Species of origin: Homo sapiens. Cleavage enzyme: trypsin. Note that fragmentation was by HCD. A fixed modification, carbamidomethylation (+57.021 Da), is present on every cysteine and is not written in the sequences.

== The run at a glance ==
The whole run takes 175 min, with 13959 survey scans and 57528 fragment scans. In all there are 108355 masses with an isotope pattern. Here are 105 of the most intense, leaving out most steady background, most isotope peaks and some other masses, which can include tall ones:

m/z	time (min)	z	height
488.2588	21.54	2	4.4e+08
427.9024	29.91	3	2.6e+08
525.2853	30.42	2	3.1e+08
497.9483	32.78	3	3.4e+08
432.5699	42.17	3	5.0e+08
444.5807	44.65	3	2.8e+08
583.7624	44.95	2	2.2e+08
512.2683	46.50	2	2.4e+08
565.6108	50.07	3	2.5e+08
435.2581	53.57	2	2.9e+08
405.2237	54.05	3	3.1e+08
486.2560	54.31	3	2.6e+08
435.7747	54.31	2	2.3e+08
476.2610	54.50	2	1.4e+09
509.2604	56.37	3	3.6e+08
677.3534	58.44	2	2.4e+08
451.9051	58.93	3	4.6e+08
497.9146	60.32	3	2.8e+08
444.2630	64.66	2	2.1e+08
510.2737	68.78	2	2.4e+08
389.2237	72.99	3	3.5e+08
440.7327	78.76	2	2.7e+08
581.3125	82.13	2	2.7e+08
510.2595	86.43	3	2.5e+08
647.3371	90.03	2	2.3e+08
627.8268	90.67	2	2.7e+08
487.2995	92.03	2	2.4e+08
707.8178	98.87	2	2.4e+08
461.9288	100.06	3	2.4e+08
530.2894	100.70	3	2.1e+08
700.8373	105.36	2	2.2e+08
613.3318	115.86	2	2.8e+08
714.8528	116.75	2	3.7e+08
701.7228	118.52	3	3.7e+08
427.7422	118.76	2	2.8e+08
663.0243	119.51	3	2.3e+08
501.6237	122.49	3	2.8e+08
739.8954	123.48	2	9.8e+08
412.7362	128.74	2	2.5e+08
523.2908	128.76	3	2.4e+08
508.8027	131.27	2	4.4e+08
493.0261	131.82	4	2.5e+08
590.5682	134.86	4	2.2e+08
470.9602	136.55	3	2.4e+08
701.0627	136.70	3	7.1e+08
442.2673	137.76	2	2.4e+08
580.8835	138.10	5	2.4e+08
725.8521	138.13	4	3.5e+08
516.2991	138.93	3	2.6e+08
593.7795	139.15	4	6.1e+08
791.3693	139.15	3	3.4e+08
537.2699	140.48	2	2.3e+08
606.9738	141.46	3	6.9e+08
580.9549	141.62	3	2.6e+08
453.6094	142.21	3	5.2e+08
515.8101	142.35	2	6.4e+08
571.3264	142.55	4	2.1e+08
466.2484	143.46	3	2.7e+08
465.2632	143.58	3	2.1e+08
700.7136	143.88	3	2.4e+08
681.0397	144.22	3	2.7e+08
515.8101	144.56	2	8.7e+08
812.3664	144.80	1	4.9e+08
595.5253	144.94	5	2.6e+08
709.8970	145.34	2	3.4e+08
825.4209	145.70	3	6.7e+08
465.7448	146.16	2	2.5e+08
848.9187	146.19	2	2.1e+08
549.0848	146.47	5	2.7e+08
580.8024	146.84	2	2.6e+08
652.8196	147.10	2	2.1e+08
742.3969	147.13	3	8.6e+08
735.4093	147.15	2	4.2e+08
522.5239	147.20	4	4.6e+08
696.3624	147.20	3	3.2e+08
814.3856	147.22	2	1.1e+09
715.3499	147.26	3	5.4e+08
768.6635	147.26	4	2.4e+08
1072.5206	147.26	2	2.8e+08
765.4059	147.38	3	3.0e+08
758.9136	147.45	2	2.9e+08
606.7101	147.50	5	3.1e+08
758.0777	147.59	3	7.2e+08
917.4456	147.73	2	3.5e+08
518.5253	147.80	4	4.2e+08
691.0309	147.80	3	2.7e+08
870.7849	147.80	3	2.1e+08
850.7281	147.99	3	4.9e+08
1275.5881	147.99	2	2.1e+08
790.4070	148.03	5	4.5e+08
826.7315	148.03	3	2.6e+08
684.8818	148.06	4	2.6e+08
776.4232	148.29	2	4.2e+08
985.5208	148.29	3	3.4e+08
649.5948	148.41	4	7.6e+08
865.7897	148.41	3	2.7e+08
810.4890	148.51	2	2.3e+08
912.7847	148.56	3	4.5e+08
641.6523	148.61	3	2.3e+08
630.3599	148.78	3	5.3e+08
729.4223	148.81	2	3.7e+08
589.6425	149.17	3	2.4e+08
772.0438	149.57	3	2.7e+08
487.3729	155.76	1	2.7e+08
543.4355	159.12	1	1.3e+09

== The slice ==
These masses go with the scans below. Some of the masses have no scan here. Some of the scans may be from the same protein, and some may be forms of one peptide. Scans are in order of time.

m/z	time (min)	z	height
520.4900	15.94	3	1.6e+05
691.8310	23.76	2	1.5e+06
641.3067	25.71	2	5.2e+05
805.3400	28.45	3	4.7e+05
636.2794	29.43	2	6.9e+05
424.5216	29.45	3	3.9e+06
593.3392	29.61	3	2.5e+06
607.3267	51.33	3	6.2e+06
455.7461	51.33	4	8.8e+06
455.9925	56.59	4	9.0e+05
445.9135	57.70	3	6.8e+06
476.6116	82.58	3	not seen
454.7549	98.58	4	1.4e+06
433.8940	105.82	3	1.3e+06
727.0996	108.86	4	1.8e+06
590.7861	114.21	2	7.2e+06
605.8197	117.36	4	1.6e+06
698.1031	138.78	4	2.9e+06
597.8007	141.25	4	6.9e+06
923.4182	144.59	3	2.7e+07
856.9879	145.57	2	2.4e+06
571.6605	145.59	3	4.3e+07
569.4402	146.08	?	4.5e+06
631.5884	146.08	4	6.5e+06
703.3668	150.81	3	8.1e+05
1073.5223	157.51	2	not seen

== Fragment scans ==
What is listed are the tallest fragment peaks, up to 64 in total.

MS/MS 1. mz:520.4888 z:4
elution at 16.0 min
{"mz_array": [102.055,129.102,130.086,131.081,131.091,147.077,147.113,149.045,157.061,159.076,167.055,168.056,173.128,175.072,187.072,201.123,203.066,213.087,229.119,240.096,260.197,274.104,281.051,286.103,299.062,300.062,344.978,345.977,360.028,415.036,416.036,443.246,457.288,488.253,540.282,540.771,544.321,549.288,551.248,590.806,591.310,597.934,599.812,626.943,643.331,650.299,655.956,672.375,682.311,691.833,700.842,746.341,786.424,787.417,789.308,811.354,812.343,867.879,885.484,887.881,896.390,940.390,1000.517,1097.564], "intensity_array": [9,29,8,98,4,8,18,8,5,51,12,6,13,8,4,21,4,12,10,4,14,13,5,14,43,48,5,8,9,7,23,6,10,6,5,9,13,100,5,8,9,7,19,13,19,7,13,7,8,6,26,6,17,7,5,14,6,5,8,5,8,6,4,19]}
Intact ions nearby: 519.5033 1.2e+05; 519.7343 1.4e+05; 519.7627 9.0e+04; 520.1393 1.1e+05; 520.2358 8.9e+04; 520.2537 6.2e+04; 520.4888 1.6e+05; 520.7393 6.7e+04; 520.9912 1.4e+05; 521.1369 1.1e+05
Best hit: LSSGNEEN[+0.9840]KKEEDNDEIK - 45% / LSSGNEENKKEEDN[+0.9840]DEIK - 30% / LSSGN[+0.9840]EENKKEEDNDEIK - 5%
Source protein: Cysteine and histidine-rich domain-containing protein 1 (CHORDC1, Q9UHD1)
Annotated peaks (first sequence): 102.055: imm E; 129.102: y1-H2O; 130.086: y1-NH3; 147.113: y1; 173.128: a2; 201.123: b2; 260.197: y2; 551.248: y9-H2O^2; 597.934: y15^3; 626.943: y16^3; 655.956: y17^3; 746.341: y12^2; 867.879: y14^2; 887.881: y15-NH3^2; 896.390: y15^2

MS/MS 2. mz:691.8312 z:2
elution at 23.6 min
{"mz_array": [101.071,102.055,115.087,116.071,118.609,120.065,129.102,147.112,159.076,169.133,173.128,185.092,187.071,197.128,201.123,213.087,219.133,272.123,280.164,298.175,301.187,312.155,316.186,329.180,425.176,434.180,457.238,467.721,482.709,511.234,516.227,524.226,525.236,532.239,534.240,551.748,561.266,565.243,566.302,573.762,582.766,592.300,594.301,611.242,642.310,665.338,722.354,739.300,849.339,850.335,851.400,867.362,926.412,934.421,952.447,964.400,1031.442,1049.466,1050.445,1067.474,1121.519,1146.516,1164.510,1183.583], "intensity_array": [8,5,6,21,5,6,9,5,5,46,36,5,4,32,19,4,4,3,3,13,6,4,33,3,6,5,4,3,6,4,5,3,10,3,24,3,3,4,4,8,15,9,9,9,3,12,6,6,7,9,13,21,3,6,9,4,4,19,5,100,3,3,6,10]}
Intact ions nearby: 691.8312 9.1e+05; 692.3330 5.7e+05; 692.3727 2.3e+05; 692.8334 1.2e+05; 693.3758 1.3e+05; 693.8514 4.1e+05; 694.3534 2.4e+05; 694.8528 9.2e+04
Best hit: TVQQHAGETDPVT - 99%
Source protein: Hydroxyacylglutathione hydrolase, mitochondrial (HAGH, Q16775)
Annotated peaks: 101.071: imm Q; 102.055: y1-H2O; 120.065: y1; 159.076: int GE-CO; 169.133: int PV-CO; 173.128: a2; 185.092: int DP-CO; 187.071: int GE; 197.128: int PV; 201.123: b2; 213.087: int DP; 219.133: y2; 298.175: y3-H2O; 301.187: a3; 312.155: b3-NH3; 316.186: y3; 329.180: b3; 457.238: b4; 467.721: b9-H2O^2; 525.236: b10-H2O^2; 534.240: b10^2; 566.302: a5; 573.762: b11-H2O^2; 582.766: b11^2; 594.301: b5; 665.338: b6; 722.354: b7; 851.400: b8; 926.412: y9; 952.447: b9; 1049.466: b10-H2O; 1050.445: b10-NH3; 1067.474: b10; 1146.516: b11-H2O

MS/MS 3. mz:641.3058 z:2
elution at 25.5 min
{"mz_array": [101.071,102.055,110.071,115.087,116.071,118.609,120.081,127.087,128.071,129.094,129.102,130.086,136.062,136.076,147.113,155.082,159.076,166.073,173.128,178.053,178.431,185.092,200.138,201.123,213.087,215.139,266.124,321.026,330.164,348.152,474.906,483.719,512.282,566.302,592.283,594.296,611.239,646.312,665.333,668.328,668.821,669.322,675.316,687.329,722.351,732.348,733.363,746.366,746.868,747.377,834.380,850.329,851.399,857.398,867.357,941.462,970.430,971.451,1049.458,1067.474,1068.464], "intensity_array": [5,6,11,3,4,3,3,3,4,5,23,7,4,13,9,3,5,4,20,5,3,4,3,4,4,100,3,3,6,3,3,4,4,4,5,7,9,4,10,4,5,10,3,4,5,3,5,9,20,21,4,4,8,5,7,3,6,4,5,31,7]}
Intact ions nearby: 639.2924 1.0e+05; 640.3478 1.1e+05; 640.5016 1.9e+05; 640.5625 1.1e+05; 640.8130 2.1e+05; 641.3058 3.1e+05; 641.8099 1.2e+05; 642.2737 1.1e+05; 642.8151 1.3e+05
Against scan 2, the neutral mass is about 101.05 Da lighter. Shared peaks include scan 2's b2, b5, b6, b7, b8 and b10. Moved by the same mass: that scan's y3 to 215.139 (y2 here).
Best hit: TVQQHAGETDPV - 99%
Source protein: Hydroxyacylglutathione hydrolase, mitochondrial (HAGH, Q16775)
Annotated peaks: 101.071: imm Q; 102.055: imm E; 110.071: imm H; 173.128: a2; 185.092: int DP-CO; 201.123: b2; 213.087: int DP; 215.139: y2; 266.124: int QH; 330.164: y3; 566.302: a5; 594.296: b5; 665.333: b6; 722.351: b7; 834.380: b8-NH3; 851.399: b8; 1049.458: b10-H2O; 1067.474: b10

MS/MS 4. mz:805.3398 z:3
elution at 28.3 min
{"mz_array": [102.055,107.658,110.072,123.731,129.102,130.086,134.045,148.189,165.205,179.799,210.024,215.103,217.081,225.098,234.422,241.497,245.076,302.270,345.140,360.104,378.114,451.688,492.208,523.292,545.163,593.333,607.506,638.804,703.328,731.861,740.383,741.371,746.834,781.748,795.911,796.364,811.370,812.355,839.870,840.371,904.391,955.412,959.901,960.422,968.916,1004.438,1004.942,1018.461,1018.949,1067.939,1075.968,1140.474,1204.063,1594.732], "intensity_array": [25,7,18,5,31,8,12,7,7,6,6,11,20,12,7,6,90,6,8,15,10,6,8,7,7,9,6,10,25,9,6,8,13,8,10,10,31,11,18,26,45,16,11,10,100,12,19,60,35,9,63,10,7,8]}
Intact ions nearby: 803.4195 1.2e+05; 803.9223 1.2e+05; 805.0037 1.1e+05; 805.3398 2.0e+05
Best hit: LYERRGGGSGGGEESEGEEVDED selected as M+1 - 90%
Source protein: Transcriptional regulator protein Pur-beta (PURB, Q96QR8)
Annotated peaks: 102.055: imm E; 134.045: y1; 215.103: int VD; 217.081: int ES; 245.076: y2-H2O; 360.104: y3-H2O; 378.114: y3; 638.804: b13^2; 703.328: b14^2; 746.834: b15^2; 811.370: b16^2; 839.870: b17^2; 840.371: b17^2+i; 904.391: b18^2; 959.901: b19-H2O^2; 960.422: b19-NH3^2; 968.916: b19^2; 1018.461: b20^2; 1075.968: b21^2; 1140.474: b22^2

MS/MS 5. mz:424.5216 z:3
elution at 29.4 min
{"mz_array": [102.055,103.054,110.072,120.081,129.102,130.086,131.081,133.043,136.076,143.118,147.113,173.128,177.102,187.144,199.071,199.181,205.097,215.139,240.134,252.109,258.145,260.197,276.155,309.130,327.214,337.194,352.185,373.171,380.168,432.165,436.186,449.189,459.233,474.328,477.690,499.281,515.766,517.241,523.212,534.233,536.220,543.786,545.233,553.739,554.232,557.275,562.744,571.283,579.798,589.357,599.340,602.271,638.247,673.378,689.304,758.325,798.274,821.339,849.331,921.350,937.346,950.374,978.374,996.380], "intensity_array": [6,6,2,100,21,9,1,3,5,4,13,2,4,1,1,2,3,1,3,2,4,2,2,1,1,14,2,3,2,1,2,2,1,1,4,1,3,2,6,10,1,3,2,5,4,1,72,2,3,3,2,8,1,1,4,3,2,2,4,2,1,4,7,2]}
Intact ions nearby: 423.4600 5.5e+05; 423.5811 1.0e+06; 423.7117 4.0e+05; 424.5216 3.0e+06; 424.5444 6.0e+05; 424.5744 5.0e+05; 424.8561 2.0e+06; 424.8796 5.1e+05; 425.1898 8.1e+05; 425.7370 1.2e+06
Best hit: FGIRCDSCEK - 99%
Source protein: Actin-binding LIM protein 2 (ABLIM2, Q6H8Q1)
Annotated peaks: 102.055: imm E; 120.081: imm F; 129.102: y1-H2O; 130.086: y1-NH3; 133.043: imm C(cam); 147.113: y1; 177.102: a2; 205.097: b2; 258.145: y2-H2O; 276.155: y2; 327.214: int GIR; 432.165: int RCD; 436.186: y3; 477.690: y7^2; 523.212: y4; 534.233: y8^2; 553.739: y9-H2O^2; 562.744: y9^2; 638.247: y5; 798.274: y6; 937.346: y7-NH3

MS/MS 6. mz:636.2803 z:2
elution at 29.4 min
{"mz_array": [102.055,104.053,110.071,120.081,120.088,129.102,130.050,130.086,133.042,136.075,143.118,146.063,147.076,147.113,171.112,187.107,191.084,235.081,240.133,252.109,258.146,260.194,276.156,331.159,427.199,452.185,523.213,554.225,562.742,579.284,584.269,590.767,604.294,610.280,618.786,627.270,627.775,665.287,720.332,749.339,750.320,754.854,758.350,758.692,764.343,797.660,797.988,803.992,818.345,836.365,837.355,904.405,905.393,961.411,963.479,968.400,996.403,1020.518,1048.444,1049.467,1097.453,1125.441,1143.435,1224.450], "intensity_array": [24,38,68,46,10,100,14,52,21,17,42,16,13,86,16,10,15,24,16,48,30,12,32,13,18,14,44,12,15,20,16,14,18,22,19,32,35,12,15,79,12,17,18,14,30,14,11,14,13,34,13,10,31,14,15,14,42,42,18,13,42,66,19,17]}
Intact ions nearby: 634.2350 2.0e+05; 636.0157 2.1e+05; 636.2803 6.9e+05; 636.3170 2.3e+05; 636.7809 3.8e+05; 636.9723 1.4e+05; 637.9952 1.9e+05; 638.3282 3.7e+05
Same neutral mass as scan 5, at another charge and at about the same time. Recurring here: scan 5's y1, y2, y4 and y9^2.
Best hit: FGIRCDSCEK - 98%
Source protein: Actin-binding LIM protein 2 (ABLIM2, Q6H8Q1)
Annotated peaks: 102.055: imm E; 120.081: imm F; 129.102: y1-H2O; 130.086: y1-NH3; 133.042: imm C(cam); 147.113: y1; 258.146: y2-H2O; 276.156: y2; 523.213: y4; 554.225: b9-H2O^2; 562.742: y9^2; 627.270: parent-H2O^2; 627.775: parent-H2O^2+i; 749.339: b6; 836.365: b7; 968.400: a8; 996.403: b8; 1097.453: a9; 1125.441: b9

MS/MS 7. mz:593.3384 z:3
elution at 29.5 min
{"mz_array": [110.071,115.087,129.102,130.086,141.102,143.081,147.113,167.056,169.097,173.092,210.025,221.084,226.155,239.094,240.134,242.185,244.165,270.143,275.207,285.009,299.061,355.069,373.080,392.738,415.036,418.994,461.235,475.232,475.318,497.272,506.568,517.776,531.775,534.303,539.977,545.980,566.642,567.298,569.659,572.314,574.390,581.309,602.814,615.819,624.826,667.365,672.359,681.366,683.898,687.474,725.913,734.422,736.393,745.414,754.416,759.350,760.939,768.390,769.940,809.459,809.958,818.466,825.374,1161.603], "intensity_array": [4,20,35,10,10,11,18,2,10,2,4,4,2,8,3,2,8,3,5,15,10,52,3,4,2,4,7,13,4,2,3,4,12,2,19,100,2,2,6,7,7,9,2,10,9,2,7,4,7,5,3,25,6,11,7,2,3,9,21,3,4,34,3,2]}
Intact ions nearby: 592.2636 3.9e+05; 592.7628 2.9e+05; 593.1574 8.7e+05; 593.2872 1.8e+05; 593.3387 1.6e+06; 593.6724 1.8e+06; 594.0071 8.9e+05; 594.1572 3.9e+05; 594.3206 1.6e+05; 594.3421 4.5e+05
Best hit: unidentified

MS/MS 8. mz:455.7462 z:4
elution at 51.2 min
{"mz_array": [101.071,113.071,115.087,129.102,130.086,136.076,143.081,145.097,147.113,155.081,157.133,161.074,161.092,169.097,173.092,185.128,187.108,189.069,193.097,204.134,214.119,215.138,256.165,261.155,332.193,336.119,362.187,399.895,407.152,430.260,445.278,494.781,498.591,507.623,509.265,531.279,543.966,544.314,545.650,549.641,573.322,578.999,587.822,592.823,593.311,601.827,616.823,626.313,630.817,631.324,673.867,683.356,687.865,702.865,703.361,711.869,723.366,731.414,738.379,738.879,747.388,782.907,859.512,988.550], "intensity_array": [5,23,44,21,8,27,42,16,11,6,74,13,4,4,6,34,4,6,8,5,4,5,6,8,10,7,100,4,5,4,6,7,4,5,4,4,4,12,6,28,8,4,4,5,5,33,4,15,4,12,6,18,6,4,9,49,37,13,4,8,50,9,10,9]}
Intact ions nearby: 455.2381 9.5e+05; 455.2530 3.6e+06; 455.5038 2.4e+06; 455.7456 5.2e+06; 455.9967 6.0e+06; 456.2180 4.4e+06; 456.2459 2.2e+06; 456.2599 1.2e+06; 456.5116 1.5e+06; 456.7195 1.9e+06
Best hit: ALAAAGYDVEKNNSRIK - 99%
Source protein: Histone H1.4 (H1-4, P10412) (or a close relative)
Annotated peaks: 115.087: int AA-CO; 129.102: y1-H2O; 130.086: y1-NH3; 136.076: imm Y; 143.081: int AA; 147.113: y1; 157.133: a2; 185.128: b2; 214.119: int AAA; 256.165: b3; 336.119: int GYD; 407.152: int AGYD; 430.260: y7^2; 494.781: y8^2; 498.591: y13^3; 544.314: y9^2; 592.823: y10-H2O^2; 593.311: y10-NH3^2; 601.827: y10^2; 683.356: y11^2; 702.865: y12-H2O^2; 703.361: y12-NH3^2; 711.869: y12^2; 731.414: y6; 738.379: y13-H2O^2; 738.879: y13-NH3^2; 747.388: y13^2; 782.907: y14^2; 859.512: y7; 988.550: y8

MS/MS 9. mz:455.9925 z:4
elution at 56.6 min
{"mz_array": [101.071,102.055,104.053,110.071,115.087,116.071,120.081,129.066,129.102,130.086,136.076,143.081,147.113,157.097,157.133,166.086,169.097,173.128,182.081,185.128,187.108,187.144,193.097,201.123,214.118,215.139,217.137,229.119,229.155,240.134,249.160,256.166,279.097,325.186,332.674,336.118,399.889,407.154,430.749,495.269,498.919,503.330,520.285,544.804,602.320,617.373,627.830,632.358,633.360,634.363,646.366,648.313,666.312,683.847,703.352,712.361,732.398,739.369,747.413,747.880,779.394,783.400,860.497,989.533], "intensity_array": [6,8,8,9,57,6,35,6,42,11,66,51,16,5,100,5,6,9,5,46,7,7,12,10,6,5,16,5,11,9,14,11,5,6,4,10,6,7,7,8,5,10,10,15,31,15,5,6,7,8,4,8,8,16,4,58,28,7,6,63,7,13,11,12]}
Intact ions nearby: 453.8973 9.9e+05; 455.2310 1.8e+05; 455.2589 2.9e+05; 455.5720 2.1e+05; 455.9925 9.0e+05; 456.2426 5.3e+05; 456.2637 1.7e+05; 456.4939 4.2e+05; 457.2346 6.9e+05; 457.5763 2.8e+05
Relative to scan 8, the neutral mass is about 0.99 Da heavier. Shared peaks include that scan's b2, b3 and y1. Moved by the same mass, divided by the ion's charge: scan 8's y6 to 732.398, y7 to 860.497, y7^2 to 430.749, y8 to 989.533, y8^2 to 495.269.
Best hit: ALAAAGYDVEKN[+0.9840]NSRIK - 98%
Source protein: Histone H1.4 (H1-4, P10412) (or a close relative)
Annotated peaks: 101.071: int AG-CO; 102.055: imm E; 115.087: int AA-CO; 129.066: int AG; 129.102: y1-H2O; 130.086: y1-NH3; 136.076: imm Y; 143.081: int AA; 147.113: y1; 157.133: a2; 185.128: b2; 201.123: int VE-CO; 214.118: int AAA; 229.119: int VE; 256.166: b3; 279.097: int YD; 336.118: int GYD; 407.154: int AGYD; 430.749: y7^2; 495.269: y8^2; 498.919: y13^3; 503.330: y4; 544.804: y9^2; 602.320: y10^2; 617.373: y5; 683.847: y11^2; 703.352: y12-H2O^2; 712.361: y12^2; 732.398: y6; 739.369: y13-NH3^2; 747.880: y13^2; 783.400: y14^2; 860.497: y7; 989.533: y8

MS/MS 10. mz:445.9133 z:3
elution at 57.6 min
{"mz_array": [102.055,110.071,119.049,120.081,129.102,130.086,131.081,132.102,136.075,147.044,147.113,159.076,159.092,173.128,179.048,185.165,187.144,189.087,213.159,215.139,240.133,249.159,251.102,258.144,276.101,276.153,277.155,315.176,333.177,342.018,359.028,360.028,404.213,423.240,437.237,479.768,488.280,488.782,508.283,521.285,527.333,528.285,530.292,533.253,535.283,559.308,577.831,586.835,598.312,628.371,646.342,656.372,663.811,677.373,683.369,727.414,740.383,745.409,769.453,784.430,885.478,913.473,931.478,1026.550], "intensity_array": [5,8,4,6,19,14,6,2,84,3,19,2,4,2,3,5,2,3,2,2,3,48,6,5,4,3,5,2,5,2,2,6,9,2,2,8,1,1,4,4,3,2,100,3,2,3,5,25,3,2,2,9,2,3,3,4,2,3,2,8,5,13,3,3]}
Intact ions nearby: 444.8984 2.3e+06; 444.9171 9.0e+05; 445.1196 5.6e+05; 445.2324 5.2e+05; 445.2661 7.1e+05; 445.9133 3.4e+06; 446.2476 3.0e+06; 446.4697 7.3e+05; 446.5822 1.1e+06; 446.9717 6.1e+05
Best hit: YITGRVLEAGEK - 99%
Source protein: Actin-binding LIM protein 2 (ABLIM2, Q6H8Q1)
Annotated peaks: 102.055: imm E; 129.102: y1-H2O; 130.086: y1-NH3; 131.081: int TG-CO; 136.075: imm Y; 147.113: y1; 159.076: int TG; 185.165: int VL-CO; 187.144: int IT-CO; 213.159: int VL; 215.139: int IT; 249.159: a2; 258.144: y2-H2O; 276.153: y2; 277.155: b2; 315.176: int TGR; 333.177: y3; 404.213: y4; 479.768: y9^2; 521.285: y10-H2O^2; 530.292: y10^2; 533.253: y5; 577.831: y11-H2O^2; 586.835: y11^2; 646.342: y6; 745.409: y7

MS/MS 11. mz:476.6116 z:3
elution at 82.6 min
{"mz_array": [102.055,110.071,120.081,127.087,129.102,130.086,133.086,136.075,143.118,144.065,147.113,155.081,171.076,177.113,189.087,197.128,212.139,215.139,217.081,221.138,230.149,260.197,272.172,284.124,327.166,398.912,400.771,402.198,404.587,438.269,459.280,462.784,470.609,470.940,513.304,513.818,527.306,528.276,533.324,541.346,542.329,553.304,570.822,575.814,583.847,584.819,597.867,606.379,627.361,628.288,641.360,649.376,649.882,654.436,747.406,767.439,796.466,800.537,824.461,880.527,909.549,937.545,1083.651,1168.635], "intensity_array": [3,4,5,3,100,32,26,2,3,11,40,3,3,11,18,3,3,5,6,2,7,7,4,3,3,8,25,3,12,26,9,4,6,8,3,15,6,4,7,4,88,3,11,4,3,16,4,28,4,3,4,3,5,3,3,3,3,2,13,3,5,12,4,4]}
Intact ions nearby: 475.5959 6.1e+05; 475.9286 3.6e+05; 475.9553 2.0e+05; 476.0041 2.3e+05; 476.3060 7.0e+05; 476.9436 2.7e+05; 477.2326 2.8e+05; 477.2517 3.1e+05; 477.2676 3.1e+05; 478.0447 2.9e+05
Best hit: unidentified

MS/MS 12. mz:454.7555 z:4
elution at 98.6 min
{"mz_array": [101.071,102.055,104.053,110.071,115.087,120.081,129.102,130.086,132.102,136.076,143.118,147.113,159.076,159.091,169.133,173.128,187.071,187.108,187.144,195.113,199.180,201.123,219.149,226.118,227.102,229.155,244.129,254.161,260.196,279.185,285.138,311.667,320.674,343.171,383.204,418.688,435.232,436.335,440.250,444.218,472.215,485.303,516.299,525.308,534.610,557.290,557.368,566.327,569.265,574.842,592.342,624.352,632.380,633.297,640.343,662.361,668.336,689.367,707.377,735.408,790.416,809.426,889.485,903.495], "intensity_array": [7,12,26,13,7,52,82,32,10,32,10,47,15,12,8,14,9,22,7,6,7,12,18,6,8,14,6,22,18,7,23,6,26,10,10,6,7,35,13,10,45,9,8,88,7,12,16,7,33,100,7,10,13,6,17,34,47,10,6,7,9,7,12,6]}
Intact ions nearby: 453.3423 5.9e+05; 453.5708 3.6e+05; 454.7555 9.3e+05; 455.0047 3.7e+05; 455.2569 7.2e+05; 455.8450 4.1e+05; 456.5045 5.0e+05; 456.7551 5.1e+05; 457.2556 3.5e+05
Best hit: DAREPVVGARYIQTLK - 99%
Source protein: Chitinase domain-containing protein 1 (CHID1, Q9BWS9)
Annotated peaks: 101.071: imm Q; 102.055: imm E; 129.102: y1-H2O; 130.086: y1-NH3; 136.076: imm Y; 147.113: y1; 159.076: a2; 187.071: b2; 227.102: int EP; 260.196: y2; 285.138: b5^2; 343.171: b3; 383.204: int REP; 444.218: a4; 472.215: b4; 516.299: y9-H2O^2; 525.308: y9^2; 566.327: y10-NH3^2; 569.265: b5; 574.842: y10^2; 640.343: a6; 668.336: b6

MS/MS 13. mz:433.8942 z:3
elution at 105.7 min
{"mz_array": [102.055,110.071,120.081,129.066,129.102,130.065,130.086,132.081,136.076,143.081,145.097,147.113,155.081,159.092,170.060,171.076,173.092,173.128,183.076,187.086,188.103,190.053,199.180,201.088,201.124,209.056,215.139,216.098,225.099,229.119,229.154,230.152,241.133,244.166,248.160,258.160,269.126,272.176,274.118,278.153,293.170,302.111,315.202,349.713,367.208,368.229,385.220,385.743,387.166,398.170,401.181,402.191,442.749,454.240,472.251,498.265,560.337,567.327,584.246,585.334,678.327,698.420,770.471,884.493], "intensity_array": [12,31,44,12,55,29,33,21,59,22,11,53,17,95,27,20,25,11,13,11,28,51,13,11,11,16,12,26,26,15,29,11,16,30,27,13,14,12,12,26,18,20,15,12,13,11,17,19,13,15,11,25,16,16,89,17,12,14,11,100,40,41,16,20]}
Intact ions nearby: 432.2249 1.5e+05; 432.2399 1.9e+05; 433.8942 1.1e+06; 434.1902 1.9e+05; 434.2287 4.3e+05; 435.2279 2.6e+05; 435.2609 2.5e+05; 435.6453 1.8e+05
Best hit: NTAEWLLSHTK - 99%
Source protein: Purine nucleoside phosphorylase (PNP, P00491)
Annotated peaks: 102.055: imm E; 110.071: imm H; 129.102: y1-H2O; 130.086: y1-NH3; 145.097: int TA-CO; 147.113: y1; 155.081: int TA-H2O; 159.092: imm W; 173.092: int TA; 173.128: int LS-CO; 183.076: int AE-H2O; 188.103: a2; 201.088: int AE; 201.124: int LS; 216.098: b2; 225.099: int SH; 230.152: y2-H2O; 248.160: y2; 269.126: b3-H2O; 293.170: y5^2; 349.713: y6^2; 367.208: y3-H2O; 385.220: y3; 387.166: int AEW; 398.170: b4-H2O; 442.749: y7^2; 454.240: y4-H2O; 472.251: y4; 498.265: y8-H2O^2; 567.327: y5-H2O; 584.246: b5-H2O; 585.334: y5; 698.420: y6; 884.493: y7

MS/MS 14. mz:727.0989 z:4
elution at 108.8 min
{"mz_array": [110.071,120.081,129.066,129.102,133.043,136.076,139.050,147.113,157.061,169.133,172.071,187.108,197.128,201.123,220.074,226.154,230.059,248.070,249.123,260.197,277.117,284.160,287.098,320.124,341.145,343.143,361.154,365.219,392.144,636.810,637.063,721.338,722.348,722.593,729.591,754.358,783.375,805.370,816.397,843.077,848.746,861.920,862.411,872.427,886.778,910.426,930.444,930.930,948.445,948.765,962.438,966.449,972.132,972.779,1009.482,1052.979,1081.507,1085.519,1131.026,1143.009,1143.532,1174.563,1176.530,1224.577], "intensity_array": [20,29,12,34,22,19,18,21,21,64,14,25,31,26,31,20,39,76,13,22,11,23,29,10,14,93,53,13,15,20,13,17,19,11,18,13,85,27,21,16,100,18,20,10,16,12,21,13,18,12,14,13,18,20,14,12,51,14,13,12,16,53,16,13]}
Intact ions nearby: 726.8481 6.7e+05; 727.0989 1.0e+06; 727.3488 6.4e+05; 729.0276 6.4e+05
Best hit: CSLPVSVGSSAHLSQGLRSCGGCGTEIK selected as M+1 - 90%
Source protein: Actin-binding LIM protein 2 (ABLIM2, Q6H8Q1)
Annotated peaks: 110.071: imm H; 129.102: y1-H2O; 133.043: a1; 147.113: y1; 169.133: int PV-CO; 187.108: int VS; 197.128: int PV; 201.123: int SL; 220.074: a2; 230.059: b2-H2O; 248.070: b2; 260.197: y2; 284.160: int PVS; 343.143: b3-H2O; 361.154: b3; 636.810: y25^4; 637.063: y25^4+i; 721.338: y21^3; 722.348: parent-H2O^4; 722.593: parent-NH3^4; 754.358: y22^3; 783.375: y23^3; 805.370: y15^2; 816.397: y24^3; 848.746: y25^3; 861.920: y16^2; 930.444: y17^2; 1009.482: y19^2; 1081.507: y21^2; 1131.026: y22^2; 1174.563: y23^2

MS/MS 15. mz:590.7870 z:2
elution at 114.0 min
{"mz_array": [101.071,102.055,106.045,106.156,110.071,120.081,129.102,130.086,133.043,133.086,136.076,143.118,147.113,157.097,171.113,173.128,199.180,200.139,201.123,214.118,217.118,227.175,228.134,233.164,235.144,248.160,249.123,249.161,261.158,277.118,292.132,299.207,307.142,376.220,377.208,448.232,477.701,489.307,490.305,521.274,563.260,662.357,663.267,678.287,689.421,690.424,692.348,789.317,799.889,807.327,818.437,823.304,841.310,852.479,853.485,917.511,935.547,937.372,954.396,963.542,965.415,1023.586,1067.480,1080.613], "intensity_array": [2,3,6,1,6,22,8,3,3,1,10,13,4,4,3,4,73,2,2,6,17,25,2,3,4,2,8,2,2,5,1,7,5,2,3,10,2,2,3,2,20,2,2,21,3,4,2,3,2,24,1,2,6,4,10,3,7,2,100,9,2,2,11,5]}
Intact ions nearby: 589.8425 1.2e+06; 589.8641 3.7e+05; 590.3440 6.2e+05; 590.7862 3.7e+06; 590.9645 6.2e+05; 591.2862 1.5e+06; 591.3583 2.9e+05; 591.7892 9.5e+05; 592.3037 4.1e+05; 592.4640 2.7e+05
Best hit: IIFEDDRCL - 99%
Source protein: Adenosine 5'-monophosphoramidase HINT1 (HINT1, P49773)
Annotated peaks: 102.055: imm E; 120.081: imm F; 133.043: imm C(cam); 199.180: a2; 227.175: b2; 233.164: int IF-CO; 249.123: int FE-CO; 261.158: int IF; 277.118: int FE; 292.132: y2; 448.232: y3; 477.701: y7^2; 563.260: y4; 678.287: y5; 789.317: y6-H2O; 807.327: y6; 937.372: y7-NH3; 954.396: y7; 1067.480: y8

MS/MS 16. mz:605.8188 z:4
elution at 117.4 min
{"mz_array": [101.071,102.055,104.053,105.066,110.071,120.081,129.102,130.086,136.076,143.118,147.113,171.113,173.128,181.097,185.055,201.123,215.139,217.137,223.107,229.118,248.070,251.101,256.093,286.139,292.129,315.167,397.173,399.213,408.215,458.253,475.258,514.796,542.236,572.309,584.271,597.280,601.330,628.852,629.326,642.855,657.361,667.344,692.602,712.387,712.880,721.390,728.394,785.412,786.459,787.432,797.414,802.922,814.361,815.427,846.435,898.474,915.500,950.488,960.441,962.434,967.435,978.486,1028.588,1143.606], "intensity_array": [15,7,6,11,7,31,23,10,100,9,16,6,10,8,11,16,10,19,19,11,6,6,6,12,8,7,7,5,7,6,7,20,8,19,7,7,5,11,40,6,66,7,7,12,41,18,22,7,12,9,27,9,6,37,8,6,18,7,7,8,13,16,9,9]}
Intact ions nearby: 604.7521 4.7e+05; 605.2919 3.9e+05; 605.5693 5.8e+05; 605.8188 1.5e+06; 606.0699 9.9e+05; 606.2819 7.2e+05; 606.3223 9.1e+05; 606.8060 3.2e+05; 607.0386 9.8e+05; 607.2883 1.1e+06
Best hit: TERLEVSYQGLDIENQRLQK selected as M+1 - 99%
Source protein: Girdin (CCDC88A, Q3V6T2)
Annotated peaks: 101.071: imm Q; 102.055: imm E; 129.102: y1-H2O; 130.086: y1-NH3; 136.076: imm Y; 143.118: int GL-CO; 147.113: y1; 171.113: int GL; 201.123: int EV-CO; 223.107: int SY-CO; 229.118: int EV; 251.101: int SY; 286.139: int GLD; 292.129: int YQ; 315.167: b5^2; 399.213: b7-H2O^2; 408.215: b7^2; 458.253: y7^2; 514.796: y8^2; 572.309: y9^2; 601.330: a5; 628.852: y10^2; 629.326: b5; 657.361: y11^2; 712.387: y12-H2O^2; 712.880: y12-NH3^2; 721.390: y12^2; 728.394: b6; 786.459: y6; 787.432: a7; 797.414: b7-H2O; 802.922: y13^2; 815.427: b7; 846.435: y14^2; 898.474: y7-NH3; 915.500: y7; 950.488: a8; 978.486: b8; 1028.588: y8; 1143.606: y9

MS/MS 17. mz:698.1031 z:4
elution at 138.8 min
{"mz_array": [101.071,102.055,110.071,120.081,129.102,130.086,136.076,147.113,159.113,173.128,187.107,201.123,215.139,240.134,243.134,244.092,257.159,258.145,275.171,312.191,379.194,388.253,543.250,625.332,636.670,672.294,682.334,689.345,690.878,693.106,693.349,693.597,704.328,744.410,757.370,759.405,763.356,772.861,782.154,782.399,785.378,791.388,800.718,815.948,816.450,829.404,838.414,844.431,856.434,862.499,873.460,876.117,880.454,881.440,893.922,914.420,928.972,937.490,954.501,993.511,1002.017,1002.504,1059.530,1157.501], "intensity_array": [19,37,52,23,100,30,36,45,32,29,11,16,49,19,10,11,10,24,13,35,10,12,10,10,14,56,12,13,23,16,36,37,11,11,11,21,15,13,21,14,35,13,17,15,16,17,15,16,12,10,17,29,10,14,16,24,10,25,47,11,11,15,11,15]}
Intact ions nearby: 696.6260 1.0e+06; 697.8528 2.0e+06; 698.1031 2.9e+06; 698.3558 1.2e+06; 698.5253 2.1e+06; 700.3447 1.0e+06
Best hit: GERAEELENELHHLEKENELLQK selected as M+2 - 99%
Source protein: Girdin (CCDC88A, Q3V6T2)
Annotated peaks: 101.071: imm Q; 102.055: imm E; 110.071: imm H; 129.102: y1-H2O; 130.086: y1-NH3; 147.113: y1; 215.139: int EL-CO; 243.134: int EL; 244.092: int EN; 257.159: y2-H2O; 258.145: y2-NH3; 275.171: y2; 388.253: y3; 543.250: b5; 625.332: y15^3; 672.294: b6; 690.878: y11^2; 693.106: parent-H2O^4; 693.349: parent-NH3^4; 693.597: parent-NH3^4+i; 704.328: b12^2; 759.405: y12^2; 772.861: b13^2; 785.378: b7; 800.718: b20^3; 815.948: y13^2; 816.450: y13^2+i; 829.404: b14^2; 838.414: b21^3; 856.434: y7-NH3; 873.460: y7; 893.922: b15^2; 914.420: b8; 928.972: y15-NH3^2; 937.490: y15^2; 993.511: y16-NH3^2; 1002.017: y16^2; 1157.501: b10

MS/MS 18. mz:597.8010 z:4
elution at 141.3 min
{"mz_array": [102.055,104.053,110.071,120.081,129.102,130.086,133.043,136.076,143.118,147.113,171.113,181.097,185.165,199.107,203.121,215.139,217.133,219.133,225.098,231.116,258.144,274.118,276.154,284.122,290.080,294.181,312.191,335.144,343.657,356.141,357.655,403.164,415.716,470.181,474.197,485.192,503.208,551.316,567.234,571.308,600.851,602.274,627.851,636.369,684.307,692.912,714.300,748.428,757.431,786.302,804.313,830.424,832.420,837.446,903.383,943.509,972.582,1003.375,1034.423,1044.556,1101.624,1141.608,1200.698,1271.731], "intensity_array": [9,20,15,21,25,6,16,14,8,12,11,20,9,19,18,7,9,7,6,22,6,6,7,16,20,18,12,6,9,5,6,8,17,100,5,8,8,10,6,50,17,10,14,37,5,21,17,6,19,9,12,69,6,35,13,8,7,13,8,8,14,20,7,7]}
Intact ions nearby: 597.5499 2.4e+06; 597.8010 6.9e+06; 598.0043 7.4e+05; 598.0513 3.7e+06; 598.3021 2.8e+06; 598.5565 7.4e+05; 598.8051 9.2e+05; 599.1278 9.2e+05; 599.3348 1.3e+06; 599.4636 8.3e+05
Best hit: HSMNPFCEIAVEEAVRLKEK selected as M+1 - 99%
Source protein: Electron transfer flavoprotein subunit beta (ETFB, P38117)
Annotated peaks: 102.055: imm E; 104.053: imm M; 110.071: imm H; 120.081: imm F; 129.102: y1-H2O; 130.086: y1-NH3; 133.043: imm C(cam); 143.118: int AV-CO; 147.113: y1; 171.113: int AV; 225.098: b2; 258.144: y2-H2O; 276.154: y2; 284.122: b5^2; 290.080: int CE; 356.141: b3; 357.655: b6^2; 403.164: int CEI; 470.181: b4; 551.316: y9^2; 567.234: b5; 600.851: y10^2; 627.851: y11-NH3^2; 636.369: y11^2; 692.912: y12^2; 714.300: b6; 748.428: y13-H2O^2; 757.431: y13^2; 837.446: y14^2; 972.582: y8; 1003.375: b8; 1101.624: y9; 1200.698: y10; 1271.731: y11

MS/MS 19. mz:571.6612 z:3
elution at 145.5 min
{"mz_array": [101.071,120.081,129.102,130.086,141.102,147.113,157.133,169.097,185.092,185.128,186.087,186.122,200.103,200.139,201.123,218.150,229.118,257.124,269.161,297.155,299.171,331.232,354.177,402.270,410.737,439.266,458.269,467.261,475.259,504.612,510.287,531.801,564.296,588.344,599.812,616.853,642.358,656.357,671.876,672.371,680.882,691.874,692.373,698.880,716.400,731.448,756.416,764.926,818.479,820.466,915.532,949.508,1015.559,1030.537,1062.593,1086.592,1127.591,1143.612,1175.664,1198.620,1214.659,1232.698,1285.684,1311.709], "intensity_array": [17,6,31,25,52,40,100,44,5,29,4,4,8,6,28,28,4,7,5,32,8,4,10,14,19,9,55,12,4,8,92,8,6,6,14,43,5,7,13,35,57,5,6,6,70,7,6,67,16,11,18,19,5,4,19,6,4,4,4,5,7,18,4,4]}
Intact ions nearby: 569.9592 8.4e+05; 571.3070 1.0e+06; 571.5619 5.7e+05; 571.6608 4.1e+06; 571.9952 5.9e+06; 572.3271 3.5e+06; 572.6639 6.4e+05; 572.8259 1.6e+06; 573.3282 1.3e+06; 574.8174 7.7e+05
Best hit: ALPAQGLIEFRDALAK - 99%
Source protein: Transcriptional regulator protein Pur-beta (PURB, Q96QR8) (or a close relative)
Annotated peaks: 101.071: imm Q; 120.081: imm F; 129.102: y1-H2O; 130.086: y1-NH3; 141.102: int PA-CO; 147.113: y1; 157.133: a2; 169.097: int PA; 185.128: b2; 186.087: int QG; 200.103: int AQ; 200.139: y2-H2O; 201.123: y2-NH3; 218.150: y2; 257.124: int AQG; 297.155: int PAQ; 299.171: int QGL; 331.232: y3; 354.177: int PAQG; 402.270: y4; 410.737: y7^2; 467.261: int PAQGL; 475.259: y8^2; 510.287: y14^3; 531.801: y9^2; 588.344: y10^2; 616.853: y11^2; 656.357: b12^2; 671.876: y12-H2O^2; 672.371: y12-NH3^2; 680.882: y12^2; 691.874: b13^2; 692.373: b13^2+i; 716.400: y13^2; 756.416: y14-NH3^2; 764.926: y14^2; 820.466: y7; 949.508: y8; 1062.593: y9; 1232.698: y11; 1311.709: b12

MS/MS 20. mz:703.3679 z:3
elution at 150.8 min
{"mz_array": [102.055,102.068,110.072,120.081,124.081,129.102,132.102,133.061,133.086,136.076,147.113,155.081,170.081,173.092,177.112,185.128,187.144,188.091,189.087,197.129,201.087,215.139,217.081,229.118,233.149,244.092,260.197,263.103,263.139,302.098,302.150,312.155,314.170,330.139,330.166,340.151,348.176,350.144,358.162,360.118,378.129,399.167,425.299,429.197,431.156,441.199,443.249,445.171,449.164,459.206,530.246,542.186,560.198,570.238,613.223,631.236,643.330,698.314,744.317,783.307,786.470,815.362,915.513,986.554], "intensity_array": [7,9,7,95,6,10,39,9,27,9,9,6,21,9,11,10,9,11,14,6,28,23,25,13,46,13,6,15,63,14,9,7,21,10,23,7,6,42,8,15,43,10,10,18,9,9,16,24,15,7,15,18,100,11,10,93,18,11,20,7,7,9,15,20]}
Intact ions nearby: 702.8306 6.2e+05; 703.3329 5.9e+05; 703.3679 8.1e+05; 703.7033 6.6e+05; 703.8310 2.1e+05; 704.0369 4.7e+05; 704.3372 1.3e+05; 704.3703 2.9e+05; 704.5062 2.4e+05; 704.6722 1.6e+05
Best hit: DQFEFALTAVAEEVNAILK - 90%
Source protein: Receptor-type tyrosine-protein phosphatase-like N (PTPRN, Q16849)
Annotated peaks: 102.055: imm E; 120.081: imm F; 129.102: y1-H2O; 147.113: y1; 187.144: y3^2; 244.092: b2; 260.197: y2; 786.470: y7; 915.513: y8; 986.554: y9

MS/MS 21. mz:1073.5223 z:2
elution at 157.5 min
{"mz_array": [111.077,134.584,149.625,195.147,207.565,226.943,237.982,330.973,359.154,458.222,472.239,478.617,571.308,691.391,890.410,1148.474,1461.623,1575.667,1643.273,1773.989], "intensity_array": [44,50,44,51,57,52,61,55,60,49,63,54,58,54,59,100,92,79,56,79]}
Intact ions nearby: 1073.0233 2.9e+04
Best hit: none found

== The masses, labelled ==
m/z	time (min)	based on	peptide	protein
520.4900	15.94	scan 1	LSSGNEEN[+0.9840]KKEEDNDEIK (site uncertain)	CHORDC1
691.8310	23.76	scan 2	TVQQHAGETDPVT	HAGH
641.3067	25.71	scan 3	TVQQHAGETDPV	HAGH
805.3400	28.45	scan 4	LYERRGGGSGGGEESEGEEVDED selected as M+1	PURB
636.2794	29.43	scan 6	FGIRCDSCEK	ABLIM2
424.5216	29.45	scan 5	FGIRCDSCEK	ABLIM2
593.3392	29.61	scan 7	not assigned	-
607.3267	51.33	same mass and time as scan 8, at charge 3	ALAAAGYDVEKNNSRIK	H1-4 (or a close relative)
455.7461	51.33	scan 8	ALAAAGYDVEKNNSRIK	H1-4 (or a close relative)
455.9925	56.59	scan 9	ALAAAGYDVEKN[+0.9840]NSRIK	H1-4 (or a close relative)
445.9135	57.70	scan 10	YITGRVLEAGEK	ABLIM2
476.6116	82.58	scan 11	not assigned	-
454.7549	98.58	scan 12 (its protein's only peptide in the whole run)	DAREPVVGARYIQTLK	CHID1 (rests on one peptide)
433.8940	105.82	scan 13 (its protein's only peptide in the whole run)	NTAEWLLSHTK	PNP (rests on one peptide)
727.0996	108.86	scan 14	CSLPVSVGSSAHLSQGLRSCGGCGTEIK selected as M+1	ABLIM2
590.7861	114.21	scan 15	IIFEDDRCL	HINT1
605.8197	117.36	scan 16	TERLEVSYQGLDIENQRLQK selected as M+1	CCDC88A
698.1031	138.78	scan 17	GERAEELENELHHLEKENELLQK selected as M+2	CCDC88A
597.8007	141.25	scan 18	HSMNPFCEIAVEEAVRLKEK selected as M+1	ETFB
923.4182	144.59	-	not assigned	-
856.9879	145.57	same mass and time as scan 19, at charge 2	ALPAQGLIEFRDALAK	PURB (or a close relative)
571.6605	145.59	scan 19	ALPAQGLIEFRDALAK	PURB (or a close relative)
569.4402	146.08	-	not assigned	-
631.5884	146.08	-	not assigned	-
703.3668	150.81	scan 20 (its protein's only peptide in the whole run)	DQFEFALTAVAEEVNAILK	PTPRN (rests on one peptide)
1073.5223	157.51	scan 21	not assigned	-

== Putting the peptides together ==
- Scans 2 and 3: 2 peptides of Hydroxyacylglutathione hydrolase, mitochondrial (HAGH, Q16775). These scans cover residues 279-291 of its 308 residues.
- Scans 4 and 19: 2 peptides of Transcriptional regulator protein Pur-beta (PURB, Q96QR8). These scans cover residues 173-188 and 290-312 of its 312 residues. 1 of the peptides could also come from a close relative.
- Scans 5, 6, 10 and 14: 3 peptides of Actin-binding LIM protein 2 (ABLIM2, Q6H8Q1). These scans cover residues 134-161 and 208-229 of its 611 residues.
- Scans 16 and 17: 2 peptides of Girdin (CCDC88A, Q3V6T2). These scans cover residues 624-646 and 751-770 of its 1871 residues.